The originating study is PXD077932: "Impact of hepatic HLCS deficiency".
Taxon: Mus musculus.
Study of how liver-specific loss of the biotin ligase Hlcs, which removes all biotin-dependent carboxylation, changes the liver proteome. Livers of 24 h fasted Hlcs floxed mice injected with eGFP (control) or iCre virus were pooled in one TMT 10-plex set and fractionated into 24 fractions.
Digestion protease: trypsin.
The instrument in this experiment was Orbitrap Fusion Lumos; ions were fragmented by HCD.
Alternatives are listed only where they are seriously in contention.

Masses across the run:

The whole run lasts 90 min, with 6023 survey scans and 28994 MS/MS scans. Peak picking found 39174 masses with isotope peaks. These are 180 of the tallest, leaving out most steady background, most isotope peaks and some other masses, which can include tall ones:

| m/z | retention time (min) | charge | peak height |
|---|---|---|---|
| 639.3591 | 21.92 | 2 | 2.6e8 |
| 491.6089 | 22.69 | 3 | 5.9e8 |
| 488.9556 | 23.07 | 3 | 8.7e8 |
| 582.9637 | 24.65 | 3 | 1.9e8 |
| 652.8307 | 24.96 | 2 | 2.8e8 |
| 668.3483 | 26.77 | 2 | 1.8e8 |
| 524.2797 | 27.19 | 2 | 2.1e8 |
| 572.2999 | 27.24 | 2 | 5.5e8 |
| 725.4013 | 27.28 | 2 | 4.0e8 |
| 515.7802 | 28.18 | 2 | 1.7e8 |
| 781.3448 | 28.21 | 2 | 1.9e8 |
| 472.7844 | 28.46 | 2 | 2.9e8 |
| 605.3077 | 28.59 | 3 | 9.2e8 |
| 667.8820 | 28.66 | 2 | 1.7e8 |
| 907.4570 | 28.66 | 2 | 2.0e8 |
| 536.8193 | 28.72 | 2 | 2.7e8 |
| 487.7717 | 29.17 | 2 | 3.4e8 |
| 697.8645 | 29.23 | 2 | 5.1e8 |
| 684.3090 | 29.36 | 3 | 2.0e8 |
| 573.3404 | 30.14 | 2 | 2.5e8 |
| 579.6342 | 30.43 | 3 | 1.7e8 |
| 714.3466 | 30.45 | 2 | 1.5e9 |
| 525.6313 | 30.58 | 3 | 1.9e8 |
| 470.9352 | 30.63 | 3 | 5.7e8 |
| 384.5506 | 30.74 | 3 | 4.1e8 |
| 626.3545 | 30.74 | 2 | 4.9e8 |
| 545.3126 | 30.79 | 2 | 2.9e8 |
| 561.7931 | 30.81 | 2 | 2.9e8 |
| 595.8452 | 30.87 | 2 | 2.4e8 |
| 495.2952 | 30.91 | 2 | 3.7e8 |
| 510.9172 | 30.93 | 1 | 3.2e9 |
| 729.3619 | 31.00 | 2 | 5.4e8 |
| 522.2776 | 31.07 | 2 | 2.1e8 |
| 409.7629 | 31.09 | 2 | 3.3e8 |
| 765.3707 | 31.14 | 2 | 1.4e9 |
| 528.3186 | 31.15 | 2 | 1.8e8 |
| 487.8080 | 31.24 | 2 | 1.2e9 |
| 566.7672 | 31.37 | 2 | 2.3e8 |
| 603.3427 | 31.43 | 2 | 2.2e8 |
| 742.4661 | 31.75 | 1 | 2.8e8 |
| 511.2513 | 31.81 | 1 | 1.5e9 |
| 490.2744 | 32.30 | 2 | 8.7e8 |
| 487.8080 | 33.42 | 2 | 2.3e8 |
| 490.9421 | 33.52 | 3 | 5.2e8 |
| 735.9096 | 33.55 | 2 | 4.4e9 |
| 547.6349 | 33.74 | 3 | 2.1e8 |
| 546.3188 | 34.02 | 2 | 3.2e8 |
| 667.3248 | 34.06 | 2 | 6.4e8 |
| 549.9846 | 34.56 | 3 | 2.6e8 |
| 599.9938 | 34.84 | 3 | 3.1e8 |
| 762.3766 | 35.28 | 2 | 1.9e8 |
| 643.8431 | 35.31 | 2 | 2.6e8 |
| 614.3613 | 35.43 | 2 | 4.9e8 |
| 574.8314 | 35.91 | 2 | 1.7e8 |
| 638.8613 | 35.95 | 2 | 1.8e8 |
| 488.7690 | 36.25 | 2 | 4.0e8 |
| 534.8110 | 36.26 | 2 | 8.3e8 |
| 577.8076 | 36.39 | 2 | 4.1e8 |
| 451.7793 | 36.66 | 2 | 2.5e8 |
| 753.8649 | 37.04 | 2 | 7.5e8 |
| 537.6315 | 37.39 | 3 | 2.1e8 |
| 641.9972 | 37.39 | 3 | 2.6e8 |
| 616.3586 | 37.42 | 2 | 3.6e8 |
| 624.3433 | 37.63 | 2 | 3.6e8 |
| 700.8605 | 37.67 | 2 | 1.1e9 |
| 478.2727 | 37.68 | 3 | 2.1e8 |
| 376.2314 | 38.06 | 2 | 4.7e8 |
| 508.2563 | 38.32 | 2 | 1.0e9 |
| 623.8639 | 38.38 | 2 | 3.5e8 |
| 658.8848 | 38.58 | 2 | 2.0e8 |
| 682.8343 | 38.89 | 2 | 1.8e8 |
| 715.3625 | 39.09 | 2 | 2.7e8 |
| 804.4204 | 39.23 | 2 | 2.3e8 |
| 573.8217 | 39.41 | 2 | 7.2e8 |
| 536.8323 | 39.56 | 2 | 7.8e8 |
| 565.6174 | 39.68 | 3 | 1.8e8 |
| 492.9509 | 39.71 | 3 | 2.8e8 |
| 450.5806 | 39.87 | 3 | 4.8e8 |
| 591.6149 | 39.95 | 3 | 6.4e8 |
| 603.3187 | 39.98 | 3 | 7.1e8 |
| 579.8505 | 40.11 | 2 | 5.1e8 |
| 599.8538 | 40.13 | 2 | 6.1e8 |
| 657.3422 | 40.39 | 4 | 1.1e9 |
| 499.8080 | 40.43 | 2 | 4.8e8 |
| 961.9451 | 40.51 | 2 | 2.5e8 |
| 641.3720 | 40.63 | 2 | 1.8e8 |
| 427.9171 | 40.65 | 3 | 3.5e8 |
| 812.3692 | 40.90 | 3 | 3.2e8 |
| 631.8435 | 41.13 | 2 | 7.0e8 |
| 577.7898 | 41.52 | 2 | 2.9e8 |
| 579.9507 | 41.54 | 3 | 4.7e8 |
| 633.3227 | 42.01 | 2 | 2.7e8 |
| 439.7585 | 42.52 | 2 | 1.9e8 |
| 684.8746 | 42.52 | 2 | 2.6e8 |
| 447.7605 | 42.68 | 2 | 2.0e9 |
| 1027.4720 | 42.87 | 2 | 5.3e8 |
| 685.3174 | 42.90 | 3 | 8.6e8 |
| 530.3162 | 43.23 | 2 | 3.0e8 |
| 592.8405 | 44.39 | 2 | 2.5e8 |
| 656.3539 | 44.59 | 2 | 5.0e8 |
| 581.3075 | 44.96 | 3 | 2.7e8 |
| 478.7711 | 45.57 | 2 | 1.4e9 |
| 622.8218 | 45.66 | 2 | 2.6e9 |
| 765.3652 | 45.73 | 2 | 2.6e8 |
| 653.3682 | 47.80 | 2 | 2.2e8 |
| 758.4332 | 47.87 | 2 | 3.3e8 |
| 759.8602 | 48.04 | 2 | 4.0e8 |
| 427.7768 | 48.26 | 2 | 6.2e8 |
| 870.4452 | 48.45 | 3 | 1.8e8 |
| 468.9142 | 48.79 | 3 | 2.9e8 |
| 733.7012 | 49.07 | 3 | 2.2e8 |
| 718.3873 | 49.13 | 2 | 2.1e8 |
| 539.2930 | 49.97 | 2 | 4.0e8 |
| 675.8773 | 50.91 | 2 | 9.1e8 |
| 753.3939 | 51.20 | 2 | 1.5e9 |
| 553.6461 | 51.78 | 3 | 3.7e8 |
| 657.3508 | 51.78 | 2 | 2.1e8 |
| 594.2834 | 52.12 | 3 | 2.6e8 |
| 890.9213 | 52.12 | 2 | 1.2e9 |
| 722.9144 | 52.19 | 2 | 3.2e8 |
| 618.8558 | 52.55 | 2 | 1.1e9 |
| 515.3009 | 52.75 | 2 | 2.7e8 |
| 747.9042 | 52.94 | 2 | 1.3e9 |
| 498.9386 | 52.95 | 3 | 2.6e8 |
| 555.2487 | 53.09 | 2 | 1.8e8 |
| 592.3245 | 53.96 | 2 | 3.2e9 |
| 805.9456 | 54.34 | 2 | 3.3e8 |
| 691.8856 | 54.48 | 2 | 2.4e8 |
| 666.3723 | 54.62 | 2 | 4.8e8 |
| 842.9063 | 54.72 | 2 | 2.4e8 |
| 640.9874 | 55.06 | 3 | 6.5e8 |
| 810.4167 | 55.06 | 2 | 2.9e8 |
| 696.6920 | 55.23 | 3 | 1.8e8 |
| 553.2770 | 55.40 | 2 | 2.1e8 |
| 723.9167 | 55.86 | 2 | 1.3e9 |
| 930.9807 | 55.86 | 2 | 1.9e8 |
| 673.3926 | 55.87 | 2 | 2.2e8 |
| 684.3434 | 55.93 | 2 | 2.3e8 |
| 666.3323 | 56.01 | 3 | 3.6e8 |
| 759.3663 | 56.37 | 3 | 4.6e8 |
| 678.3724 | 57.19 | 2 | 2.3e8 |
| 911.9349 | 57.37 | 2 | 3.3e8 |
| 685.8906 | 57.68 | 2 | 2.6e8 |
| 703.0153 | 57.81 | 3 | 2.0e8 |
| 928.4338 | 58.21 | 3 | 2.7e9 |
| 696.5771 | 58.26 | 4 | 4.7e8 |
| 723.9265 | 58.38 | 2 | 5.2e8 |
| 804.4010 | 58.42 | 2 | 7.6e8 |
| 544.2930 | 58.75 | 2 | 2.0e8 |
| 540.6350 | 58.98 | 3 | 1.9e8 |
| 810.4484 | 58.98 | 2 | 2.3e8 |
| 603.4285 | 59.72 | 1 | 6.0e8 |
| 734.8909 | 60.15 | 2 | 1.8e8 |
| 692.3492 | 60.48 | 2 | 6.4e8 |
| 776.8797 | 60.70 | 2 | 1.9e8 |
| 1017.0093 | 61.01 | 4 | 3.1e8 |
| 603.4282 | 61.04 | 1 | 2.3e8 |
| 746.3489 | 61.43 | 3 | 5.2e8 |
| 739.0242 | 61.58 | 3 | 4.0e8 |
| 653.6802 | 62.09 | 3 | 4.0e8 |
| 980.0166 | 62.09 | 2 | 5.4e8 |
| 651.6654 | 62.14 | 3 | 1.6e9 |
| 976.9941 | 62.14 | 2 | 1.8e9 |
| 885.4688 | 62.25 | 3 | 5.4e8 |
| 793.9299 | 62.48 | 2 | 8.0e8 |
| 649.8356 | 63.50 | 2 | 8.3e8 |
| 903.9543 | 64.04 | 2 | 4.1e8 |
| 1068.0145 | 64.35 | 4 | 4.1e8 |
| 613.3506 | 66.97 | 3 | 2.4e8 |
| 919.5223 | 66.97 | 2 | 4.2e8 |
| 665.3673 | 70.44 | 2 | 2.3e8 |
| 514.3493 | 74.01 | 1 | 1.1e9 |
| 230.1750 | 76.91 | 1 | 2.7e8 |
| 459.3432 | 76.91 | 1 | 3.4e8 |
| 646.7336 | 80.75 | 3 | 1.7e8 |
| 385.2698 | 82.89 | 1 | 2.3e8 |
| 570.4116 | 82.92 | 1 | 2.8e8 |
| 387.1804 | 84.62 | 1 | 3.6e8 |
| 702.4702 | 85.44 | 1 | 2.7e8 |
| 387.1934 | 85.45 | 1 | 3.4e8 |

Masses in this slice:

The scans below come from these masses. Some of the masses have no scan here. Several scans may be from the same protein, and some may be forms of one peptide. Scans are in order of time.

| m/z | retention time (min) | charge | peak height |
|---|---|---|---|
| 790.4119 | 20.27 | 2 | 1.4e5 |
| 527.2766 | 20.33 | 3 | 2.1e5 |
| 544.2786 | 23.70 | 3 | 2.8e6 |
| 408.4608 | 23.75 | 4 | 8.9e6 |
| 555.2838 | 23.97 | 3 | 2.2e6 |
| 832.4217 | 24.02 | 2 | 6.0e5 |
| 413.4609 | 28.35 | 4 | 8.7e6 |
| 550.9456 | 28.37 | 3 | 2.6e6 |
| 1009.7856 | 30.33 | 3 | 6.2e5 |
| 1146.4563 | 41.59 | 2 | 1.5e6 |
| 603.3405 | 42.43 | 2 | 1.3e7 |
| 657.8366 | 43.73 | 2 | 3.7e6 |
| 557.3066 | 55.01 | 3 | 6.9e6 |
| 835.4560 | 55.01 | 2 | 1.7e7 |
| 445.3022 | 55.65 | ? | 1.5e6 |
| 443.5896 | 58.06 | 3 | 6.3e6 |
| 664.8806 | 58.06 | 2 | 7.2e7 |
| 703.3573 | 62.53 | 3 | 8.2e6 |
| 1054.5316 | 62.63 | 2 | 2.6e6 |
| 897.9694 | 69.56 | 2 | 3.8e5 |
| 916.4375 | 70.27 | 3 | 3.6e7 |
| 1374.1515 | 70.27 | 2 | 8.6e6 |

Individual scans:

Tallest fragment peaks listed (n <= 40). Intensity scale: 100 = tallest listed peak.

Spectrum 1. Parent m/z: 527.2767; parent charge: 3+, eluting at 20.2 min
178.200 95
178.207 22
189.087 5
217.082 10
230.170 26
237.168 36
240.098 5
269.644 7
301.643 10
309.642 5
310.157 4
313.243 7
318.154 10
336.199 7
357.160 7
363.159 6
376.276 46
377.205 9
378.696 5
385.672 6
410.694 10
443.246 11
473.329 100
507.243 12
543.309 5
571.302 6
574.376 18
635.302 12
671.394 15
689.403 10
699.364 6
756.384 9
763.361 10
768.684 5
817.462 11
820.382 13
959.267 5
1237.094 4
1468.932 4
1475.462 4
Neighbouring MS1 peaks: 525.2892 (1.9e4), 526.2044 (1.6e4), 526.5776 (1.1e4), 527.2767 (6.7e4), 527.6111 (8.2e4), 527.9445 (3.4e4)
Peptide call: (tmt)-M(diox)NQQGADTPK(tmt)
Conf.: 0.90
Protein: SEC14-like protein 2 (Sec14l2, Q99J08)
Matched peaks:
ion	m/z
internal-DT-CO	189.087
internal-DT	217.082
whole tag	230.170
y2²⁺	237.168
y4-H2O²⁺	336.199
y1	376.276
y2	473.329
b2	507.243
y3	574.376
b3	635.302
y4-H2O	671.394
y4	689.403
b4	763.361
y6	817.462
b5	820.382

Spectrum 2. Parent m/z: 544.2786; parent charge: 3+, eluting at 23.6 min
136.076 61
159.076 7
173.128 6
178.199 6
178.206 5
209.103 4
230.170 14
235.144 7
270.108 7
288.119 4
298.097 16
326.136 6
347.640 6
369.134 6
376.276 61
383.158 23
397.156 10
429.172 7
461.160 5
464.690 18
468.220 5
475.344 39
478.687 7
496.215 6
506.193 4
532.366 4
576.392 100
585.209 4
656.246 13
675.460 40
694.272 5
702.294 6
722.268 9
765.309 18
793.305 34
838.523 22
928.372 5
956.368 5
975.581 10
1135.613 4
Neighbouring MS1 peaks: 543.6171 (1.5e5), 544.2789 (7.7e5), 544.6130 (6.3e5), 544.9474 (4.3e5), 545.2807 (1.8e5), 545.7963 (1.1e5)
Peptide call: ASEAHC(cam)HYVTVK(tmt)
Conf.: 0.99
Protein: Peroxisomal acyl-coenzyme A oxidase 1 (Acox1, Q9R0H0)
Matched peaks:
ion	m/z
imm. Y	136.076
b2	159.076
internal-AH	209.103
whole tag	230.170
b3-H2O	270.108
b3	288.119
internal-HC(cam)	298.097
internal-AHC(cam)	369.134
y1	376.276
b7²⁺	397.156
internal-C(cam)HY	461.160
a5	468.220
y2	475.344
b8²⁺	478.687
b5	496.215
internal-AHC(cam)H	506.193
y3	576.392
b6	656.246
y4	675.460
a7	765.309
b7	793.305
y5	838.523
a8	928.372
b8	956.368
y6	975.581
y7	1135.613

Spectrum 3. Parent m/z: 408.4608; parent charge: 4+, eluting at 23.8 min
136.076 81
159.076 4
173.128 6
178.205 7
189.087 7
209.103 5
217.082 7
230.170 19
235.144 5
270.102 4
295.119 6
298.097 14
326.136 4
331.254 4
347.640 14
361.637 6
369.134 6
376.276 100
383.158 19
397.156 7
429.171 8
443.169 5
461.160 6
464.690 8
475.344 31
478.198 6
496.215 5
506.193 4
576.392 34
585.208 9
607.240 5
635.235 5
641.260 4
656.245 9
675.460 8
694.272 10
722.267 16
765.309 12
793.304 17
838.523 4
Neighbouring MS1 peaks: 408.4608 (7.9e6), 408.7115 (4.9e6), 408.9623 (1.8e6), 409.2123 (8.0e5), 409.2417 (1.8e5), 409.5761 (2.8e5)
The same neutral mass as scan 2, in a different charge state and at about the same time. The peaks in common include that scan's b6, b7, b7²⁺, y1, y2, y3, y4 and y5.
Peptide call: ASEAHC(cam)HYVTVK(tmt)
Conf.: 0.99
Protein: Peroxisomal acyl-coenzyme A oxidase 1 (Acox1, Q9R0H0)
Matched peaks:
ion	m/z
imm. Y	136.076
b2	159.076
internal-SE-CO	189.087
internal-AH	209.103
internal-SE	217.082
whole tag	230.170
internal-HC(cam)-CO	270.102
internal-HC(cam)	298.097
internal-AHC(cam)	369.134
y1	376.276
b7²⁺	397.156
internal-C(cam)HY	461.160
y2	475.344
b5	496.215
internal-AHC(cam)H	506.193
y3	576.392
b6	656.245
y4	675.460
a7	765.309
b7	793.304
y5	838.523

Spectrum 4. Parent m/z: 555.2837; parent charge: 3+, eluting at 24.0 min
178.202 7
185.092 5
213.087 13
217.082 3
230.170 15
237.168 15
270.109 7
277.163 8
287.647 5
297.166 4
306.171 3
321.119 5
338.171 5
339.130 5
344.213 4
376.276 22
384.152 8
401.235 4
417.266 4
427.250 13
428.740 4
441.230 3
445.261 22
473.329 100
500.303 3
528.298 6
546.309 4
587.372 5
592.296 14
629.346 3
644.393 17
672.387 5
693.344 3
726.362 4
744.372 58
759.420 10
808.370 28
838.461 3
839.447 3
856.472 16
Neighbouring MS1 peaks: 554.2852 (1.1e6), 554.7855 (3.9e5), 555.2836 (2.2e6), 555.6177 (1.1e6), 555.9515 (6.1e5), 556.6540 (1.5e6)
Peptide call: (tmt)-GGTM(ox)TDPDGNPK(tmt)
Conf.: 0.99
Protein: SEC14-like protein 2 (Sec14l2, Q99J08) (or a close relative)
Matched peaks:
ion	m/z
internal-DP-CO	185.092
internal-DP	213.087
internal-TD	217.082
whole tag	230.170
y2²⁺	237.168
internal-PDG	270.109
b2	344.213
y1	376.276
internal-PDGN	384.152
a3	417.266
b3-H2O	427.250
y6²⁺	428.740
b3	445.261
y2	473.329
b4-CH4SO	528.298
y3	587.372
b4	592.296
b5-CH4SO	629.346
y4	644.393
b5	693.344
b6-CH4SO	744.372
y5	759.420
b6	808.370
y6-H2O	838.461
y6-NH3	839.447
y6	856.472

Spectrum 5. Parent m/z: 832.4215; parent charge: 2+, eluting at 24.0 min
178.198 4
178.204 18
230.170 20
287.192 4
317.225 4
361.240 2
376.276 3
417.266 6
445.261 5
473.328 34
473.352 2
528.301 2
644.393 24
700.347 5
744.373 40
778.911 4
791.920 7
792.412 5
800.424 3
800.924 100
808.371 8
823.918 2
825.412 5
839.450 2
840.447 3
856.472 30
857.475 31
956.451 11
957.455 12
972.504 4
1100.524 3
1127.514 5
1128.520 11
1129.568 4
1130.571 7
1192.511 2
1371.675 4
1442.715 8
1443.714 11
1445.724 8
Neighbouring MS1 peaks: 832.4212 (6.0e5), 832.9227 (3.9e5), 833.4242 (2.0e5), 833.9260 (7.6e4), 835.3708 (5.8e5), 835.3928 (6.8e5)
The same neutral mass as scan 4, at another charge and at about the same time. Shared peaks include that scan's b3, b6, y1, y2, y4 and y6.
Peptide call: (tmt)-GGTM(ox)TDPDGNPK(tmt)
Conf.: 0.98
Protein: SEC14-like protein 2 (Sec14l2, Q99J08) (or a close relative)
Matched peaks:
ion	m/z
whole tag	230.170
b1	287.192
y1	376.276
a3	417.266
b3	445.261
y2	473.328
b4-CH4SO	528.301
y4	644.393
b6-CH4SO	744.373
precursor-CH4SO²⁺	800.424
b6	808.371
y6-NH3	839.450
y6	856.472
y6 13C	857.475
b8-CH4SO	956.451
b8-CH4SO 13C	957.455
b10-CH4SO	1127.514

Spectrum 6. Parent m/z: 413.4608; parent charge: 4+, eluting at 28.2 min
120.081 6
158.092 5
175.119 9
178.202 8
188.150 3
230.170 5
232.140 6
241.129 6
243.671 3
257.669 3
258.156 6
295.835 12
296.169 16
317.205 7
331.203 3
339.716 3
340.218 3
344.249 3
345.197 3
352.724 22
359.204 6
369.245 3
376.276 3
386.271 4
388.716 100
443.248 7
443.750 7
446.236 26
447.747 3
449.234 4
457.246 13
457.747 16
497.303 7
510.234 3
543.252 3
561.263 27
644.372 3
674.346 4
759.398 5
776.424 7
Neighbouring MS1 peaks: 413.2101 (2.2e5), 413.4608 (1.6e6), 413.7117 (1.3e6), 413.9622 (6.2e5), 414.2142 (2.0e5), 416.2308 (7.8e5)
Peptide call: (tmt)-RQFDHLDSTM(ox)R
Conf.: 0.99
Protein: Formimidoyltransferase-cyclodeaminase (Ftcd, Q91XD4)
Matched peaks:
ion	m/z
imm. F	120.081
y1-NH3	158.092
y1	175.119
whole tag	230.170
b2²⁺	257.669
y2-CH4SO	258.156
b3²⁺	331.203
y3-CH4SO	359.204
b1	386.271
b4²⁺	388.716
y4-CH4SO	446.236
b5²⁺	457.246
b2-NH3	497.303
y4	510.234
y5-CH4SO	561.263
b3-NH3	644.372
y6-CH4SO	674.346
b4-NH3	759.398
b4	776.424

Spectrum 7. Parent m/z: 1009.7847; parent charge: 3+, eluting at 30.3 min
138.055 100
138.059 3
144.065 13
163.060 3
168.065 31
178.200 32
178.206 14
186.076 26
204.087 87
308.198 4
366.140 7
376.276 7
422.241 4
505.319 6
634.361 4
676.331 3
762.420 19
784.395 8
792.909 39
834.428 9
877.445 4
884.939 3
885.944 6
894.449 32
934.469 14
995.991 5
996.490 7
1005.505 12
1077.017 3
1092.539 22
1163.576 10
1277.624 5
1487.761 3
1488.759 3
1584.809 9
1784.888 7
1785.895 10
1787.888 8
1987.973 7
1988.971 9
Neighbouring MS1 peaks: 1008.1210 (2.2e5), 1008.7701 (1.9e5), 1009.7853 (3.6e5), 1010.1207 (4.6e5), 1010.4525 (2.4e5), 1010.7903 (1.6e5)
Peptide call: no confident match

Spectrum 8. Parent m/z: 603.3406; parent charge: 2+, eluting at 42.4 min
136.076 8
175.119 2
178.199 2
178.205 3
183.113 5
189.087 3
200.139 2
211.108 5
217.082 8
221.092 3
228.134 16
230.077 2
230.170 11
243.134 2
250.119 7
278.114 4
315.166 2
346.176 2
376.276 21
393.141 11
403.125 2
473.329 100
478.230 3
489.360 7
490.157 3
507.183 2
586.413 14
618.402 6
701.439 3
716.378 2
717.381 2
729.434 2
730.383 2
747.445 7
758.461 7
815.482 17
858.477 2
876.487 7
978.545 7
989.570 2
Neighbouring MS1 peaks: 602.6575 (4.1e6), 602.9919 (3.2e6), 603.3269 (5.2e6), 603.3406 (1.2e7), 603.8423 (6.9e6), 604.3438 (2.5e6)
Peptide call: INYGGDIPK(tmt)
Conf.: 0.99
Protein: SEC14-like protein 2 (Sec14l2, Q99J08)
Matched peaks:
ion	m/z
imm. Y	136.076
a2	200.139
b2-NH3	211.108
internal-YG	221.092
b2	228.134
internal-GGD	230.077
whole tag	230.170
internal-NY-CO	250.119
internal-NY	278.114
y1	376.276
internal-YGGD	393.141
y2	473.329
y3	586.413
y4	701.439
y5	758.461
y6	815.482
y7	978.545

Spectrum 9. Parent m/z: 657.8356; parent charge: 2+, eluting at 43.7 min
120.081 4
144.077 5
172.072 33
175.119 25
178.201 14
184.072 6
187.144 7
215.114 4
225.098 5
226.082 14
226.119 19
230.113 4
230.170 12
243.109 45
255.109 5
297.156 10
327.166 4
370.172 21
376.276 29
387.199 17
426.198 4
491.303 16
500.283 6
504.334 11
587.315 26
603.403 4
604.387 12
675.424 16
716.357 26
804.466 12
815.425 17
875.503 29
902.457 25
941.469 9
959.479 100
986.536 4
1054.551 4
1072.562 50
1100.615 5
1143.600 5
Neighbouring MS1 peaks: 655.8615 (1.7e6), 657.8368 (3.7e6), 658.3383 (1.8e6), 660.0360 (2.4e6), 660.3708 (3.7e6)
Peptide call: NGALGSVESLPDR
Conf.: 0.99
Protein: Selenocysteine lyase (Scly, Q9JLI6)
Matched peaks:
ion	m/z
a2	144.077
b2	172.072
y1	175.119
a3	215.114
b3-H2O	225.098
b3-NH3	226.082
b3	243.109
y3-NH3	370.172
y3	387.199
y4	500.283
y5	587.315
y6	716.357
y7	815.425
y8	902.457
y9-H2O	941.469
y9	959.479
y10-H2O	1054.551
y10	1072.562
y11	1143.600

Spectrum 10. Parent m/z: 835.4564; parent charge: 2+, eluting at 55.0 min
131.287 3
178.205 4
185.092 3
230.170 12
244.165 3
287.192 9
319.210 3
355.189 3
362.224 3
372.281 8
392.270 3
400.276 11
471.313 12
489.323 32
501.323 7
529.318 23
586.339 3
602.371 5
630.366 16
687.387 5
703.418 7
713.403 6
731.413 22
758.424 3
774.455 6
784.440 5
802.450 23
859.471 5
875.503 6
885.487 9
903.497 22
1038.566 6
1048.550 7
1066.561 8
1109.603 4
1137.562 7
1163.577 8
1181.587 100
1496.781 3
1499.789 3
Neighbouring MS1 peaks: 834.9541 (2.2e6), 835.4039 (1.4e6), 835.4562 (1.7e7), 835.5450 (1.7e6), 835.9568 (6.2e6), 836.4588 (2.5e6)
Peptide call: (tmt)-GLETTATYDP(ox)K(tmt)
Conf.: 0.90
Protein: Peroxisomal acyl-coenzyme A oxidase 1 (Acox1, Q9R0H0)
Matched peaks:
ion	m/z
whole tag	230.170
b1	287.192
a2	372.281
b2	400.276
y2-H2O	471.313
y2	489.323
a3	501.323
b3	529.318
y3-H2O	586.339
a4	602.371
b4	630.366
a5	703.418
b5-H2O	713.403
b5	731.413
a6	774.455
b6-H2O	784.440
b6	802.450
a7	875.503
b7-H2O	885.487
b7	903.497
a8	1038.566
b8-H2O	1048.550
b8	1066.561
b9-H2O	1163.577
b9	1181.587

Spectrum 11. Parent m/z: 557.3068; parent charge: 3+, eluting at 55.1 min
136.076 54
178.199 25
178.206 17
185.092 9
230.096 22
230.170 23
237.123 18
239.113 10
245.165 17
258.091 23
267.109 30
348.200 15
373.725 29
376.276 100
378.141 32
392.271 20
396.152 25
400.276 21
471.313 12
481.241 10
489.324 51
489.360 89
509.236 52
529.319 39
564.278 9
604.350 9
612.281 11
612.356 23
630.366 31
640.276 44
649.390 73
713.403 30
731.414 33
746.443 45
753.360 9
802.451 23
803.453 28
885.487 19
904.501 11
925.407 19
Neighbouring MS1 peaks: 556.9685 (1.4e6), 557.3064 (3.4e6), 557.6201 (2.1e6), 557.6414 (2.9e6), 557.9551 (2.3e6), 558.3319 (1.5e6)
Same neutral mass as scan 10, in a different charge state and at about the same time. Shared peaks include that scan's b2, b3, b4, b5, b6 and y2.
Peptide call: (tmt)-GLETTATYDP(ox)K(tmt)
Conf.: 0.90
Protein: Peroxisomal acyl-coenzyme A oxidase 1 (Acox1, Q9R0H0)
Matched peaks:
ion	m/z
imm. Y	136.076
whole tag	230.170
y2²⁺	245.165
y1	376.276
b2	400.276
y2-H2O	471.313
y2	489.324
b3	529.319
y3	604.350
b4-H2O	612.356
b4	630.366
b5-H2O	713.403
b5	731.414
b6	802.451
b7-H2O	885.487

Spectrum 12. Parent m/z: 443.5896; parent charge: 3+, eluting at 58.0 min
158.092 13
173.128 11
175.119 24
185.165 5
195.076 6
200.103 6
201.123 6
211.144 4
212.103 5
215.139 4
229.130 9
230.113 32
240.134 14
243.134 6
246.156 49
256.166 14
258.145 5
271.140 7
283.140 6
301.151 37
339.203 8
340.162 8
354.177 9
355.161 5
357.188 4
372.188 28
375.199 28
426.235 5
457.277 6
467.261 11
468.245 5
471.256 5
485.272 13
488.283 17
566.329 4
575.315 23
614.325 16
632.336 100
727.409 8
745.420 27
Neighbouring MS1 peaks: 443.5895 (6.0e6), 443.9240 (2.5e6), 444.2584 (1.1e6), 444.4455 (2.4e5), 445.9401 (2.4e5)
Peptide call: TQAALVLGSLEAR
Conf.: 0.99
Protein: Formimidoyltransferase-cyclodeaminase (Ftcd, Q91XD4)
Matched peaks:
ion	m/z
y1-NH3	158.092
internal-SL-CO	173.128
y1	175.119
internal-QA	200.103
internal-SL	201.123
b2-H2O	212.103
internal-LE-CO	215.139
y2-NH3	229.130
b2	230.113
internal-LGS-H2O	240.134
internal-LE	243.134
y2	246.156
internal-AAL	256.166
internal-LGS	258.145
internal-QAA	271.140
b3-H2O	283.140
b3	301.151
b4-H2O	354.177
b4-NH3	355.161
y3-H2O	357.188
b4	372.188
y3	375.199
a5	457.277
b5-H2O	467.261
b5-NH3	468.245
y4-NH3	471.256
b5	485.272
y4	488.283
b6-H2O	566.329
y5	575.315
y6-H2O	614.325
y6	632.336
y7-H2O	727.409
y7	745.420

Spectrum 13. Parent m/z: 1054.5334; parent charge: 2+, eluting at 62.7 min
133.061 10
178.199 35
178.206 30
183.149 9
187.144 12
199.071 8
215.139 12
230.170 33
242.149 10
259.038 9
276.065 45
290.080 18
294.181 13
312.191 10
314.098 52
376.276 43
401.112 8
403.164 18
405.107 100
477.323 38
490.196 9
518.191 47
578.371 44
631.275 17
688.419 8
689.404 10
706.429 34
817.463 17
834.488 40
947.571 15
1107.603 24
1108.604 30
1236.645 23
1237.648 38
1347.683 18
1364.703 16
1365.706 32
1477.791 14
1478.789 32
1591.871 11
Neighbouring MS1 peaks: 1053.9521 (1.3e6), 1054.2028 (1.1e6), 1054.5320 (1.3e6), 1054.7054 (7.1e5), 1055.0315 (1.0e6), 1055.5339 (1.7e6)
Peptide call: DC(cam)ELLLQEC(cam)IQQTTK(tmt)
Conf.: 0.99
Protein: SEC14-like protein 2 (Sec14l2, Q99J08)
Matched peaks:
ion	m/z
whole tag	230.170
internal-LQ	242.149
b2	276.065
internal-C(cam)E	290.080
y1	376.276
internal-C(cam)EL	403.164
b3	405.107
y2	477.323
a4	490.196
b4	518.191
y3	578.371
b5	631.275
y4-H2O	688.419
y4-NH3	689.404
y4	706.429
y5-NH3	817.463
y5	834.488
y6	947.571
y7	1107.603
y7 13C	1108.604
y8	1236.645
y9-NH3	1347.683
y9	1364.703
y10	1477.791

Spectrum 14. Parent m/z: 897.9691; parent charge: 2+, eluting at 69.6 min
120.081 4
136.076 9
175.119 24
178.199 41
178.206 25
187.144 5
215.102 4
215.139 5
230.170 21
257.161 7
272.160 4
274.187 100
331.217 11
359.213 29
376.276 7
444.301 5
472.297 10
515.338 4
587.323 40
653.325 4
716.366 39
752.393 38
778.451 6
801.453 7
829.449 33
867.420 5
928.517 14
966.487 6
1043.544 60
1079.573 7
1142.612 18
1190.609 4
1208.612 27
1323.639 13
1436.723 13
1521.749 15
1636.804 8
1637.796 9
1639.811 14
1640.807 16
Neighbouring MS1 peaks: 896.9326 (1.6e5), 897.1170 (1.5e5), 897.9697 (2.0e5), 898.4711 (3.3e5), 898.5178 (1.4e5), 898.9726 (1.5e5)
Peptide call: (tmt)-EIDELVDVYTDVR
Conf.: 0.99
Protein: Deoxyribonuclease gamma (Dnase1l3, O55070)
Matched peaks:
ion	m/z
imm. Y	136.076
y1	175.119
internal-VD	215.102
whole tag	230.170
y2-NH3	257.161
y2	274.187
a1	331.217
b1	359.213
a2	444.301
b2	472.297
b3	587.323
y5	653.325
b4	716.366
y6	752.393
a5	801.453
b5	829.449
y7	867.420
b6	928.517
y8	966.487
b7	1043.544
y9	1079.573
b8	1142.612
y10-H2O	1190.609
y10	1208.612
y11	1323.639
y12	1436.723
b11	1521.749

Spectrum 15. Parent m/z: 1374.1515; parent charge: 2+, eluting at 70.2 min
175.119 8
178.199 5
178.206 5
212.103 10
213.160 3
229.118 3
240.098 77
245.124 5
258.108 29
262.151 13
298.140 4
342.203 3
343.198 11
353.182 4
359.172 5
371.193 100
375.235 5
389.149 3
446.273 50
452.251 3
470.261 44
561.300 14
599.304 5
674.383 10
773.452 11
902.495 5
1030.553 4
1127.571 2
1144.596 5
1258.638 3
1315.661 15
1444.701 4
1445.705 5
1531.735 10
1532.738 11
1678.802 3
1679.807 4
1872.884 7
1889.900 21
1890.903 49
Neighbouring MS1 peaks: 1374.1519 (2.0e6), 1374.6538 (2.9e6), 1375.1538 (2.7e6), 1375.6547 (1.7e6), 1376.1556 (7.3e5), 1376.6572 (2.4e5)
Peptide call: (ac)-SQLVEC(cam)VPNFSEGNNQEVIDAISR
Conf.: 0.99
Protein: Formimidoyltransferase-cyclodeaminase (Ftcd, Q91XD4)
Matched peaks:
ion	m/z
y1	175.119
internal-PN	212.103
internal-LV	213.160
internal-VE	229.118
b2-H2O	240.098
y2-NH3	245.124
b2	258.108
y2	262.151
internal-LVE	342.203
a3	343.198
b3-H2O	353.182
internal-PNF	359.172
b3	371.193
y3	375.235
internal-VEC(cam)	389.149
y4	446.273
b4-H2O	452.251
b4	470.261
y5	561.300
b5	599.304
y6	674.383
y7	773.452
y8	902.495
y9	1030.553
y10-NH3	1127.571
y10	1144.596
y11	1258.638
y12	1315.661
y13	1444.701
y13 13C	1445.705
y14	1531.735
y14 13C	1532.738
y15	1678.802
y15 13C	1679.807
y17-NH3	1872.884
y17	1889.900

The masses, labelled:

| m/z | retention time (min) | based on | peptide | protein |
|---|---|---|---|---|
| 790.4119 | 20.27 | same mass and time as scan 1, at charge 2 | (tmt)-M(diox)NQQGADTPK(tmt) | Sec14l2 |
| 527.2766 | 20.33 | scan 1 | (tmt)-M(diox)NQQGADTPK(tmt) | Sec14l2 |
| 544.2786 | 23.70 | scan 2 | ASEAHC(cam)HYVTVK(tmt) | Acox1 |
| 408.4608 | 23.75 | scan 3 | ASEAHC(cam)HYVTVK(tmt) | Acox1 |
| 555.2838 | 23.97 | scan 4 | (tmt)-GGTM(ox)TDPDGNPK(tmt) | Sec14l2 (or a close relative) |
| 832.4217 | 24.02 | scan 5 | (tmt)-GGTM(ox)TDPDGNPK(tmt) | Sec14l2 (or a close relative) |
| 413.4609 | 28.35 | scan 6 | (tmt)-RQFDHLDSTM(ox)R | Ftcd |
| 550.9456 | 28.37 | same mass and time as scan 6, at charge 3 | (tmt)-RQFDHLDSTM(ox)R | Ftcd |
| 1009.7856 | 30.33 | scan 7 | no label | - |
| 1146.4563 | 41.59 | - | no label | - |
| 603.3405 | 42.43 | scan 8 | INYGGDIPK(tmt) | Sec14l2 |
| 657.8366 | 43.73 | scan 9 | NGALGSVESLPDR | Scly |
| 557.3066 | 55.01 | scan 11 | (tmt)-GLETTATYDP(ox)K(tmt) | Acox1 |
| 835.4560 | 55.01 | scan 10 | (tmt)-GLETTATYDP(ox)K(tmt) | Acox1 |
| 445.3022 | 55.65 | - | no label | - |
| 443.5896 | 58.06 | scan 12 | TQAALVLGSLEAR | Ftcd |
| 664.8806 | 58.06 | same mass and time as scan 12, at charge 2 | TQAALVLGSLEAR | Ftcd |
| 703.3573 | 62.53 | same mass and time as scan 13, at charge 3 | DC(cam)ELLLQEC(cam)IQQTTK(tmt) | Sec14l2 |
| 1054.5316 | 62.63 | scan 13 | DC(cam)ELLLQEC(cam)IQQTTK(tmt) | Sec14l2 |
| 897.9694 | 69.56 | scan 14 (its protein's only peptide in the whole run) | (tmt)-EIDELVDVYTDVR | Dnase1l3 (rests on one peptide) |
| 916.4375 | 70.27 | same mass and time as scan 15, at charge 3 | (ac)-SQLVEC(cam)VPNFSEGNNQEVIDAISR | Ftcd |
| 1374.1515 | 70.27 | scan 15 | (ac)-SQLVEC(cam)VPNFSEGNNQEVIDAISR | Ftcd |

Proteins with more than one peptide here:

- Scans 1, 4, 5, 8 and 13: 4 peptides of SEC14-like protein 2 (Sec14l2, Q99J08). These scans cover residues 127-141, 242-253, 258-266 and 394-403 of its 403 residues. 1 of the peptides could also come from a close relative.
- Scans 2, 3, 10 and 11: 2 peptides of Peroxisomal acyl-coenzyme A oxidase 1 (Acox1, Q9R0H0). These scans cover residues 149-159 and 526-537 of its 661 residues.
- Scans 6, 12 and 15: 3 peptides of Formimidoyltransferase-cyclodeaminase (Ftcd, Q91XD4). These scans cover residues 2-25, 382-392 and 527-539 of its 541 residues.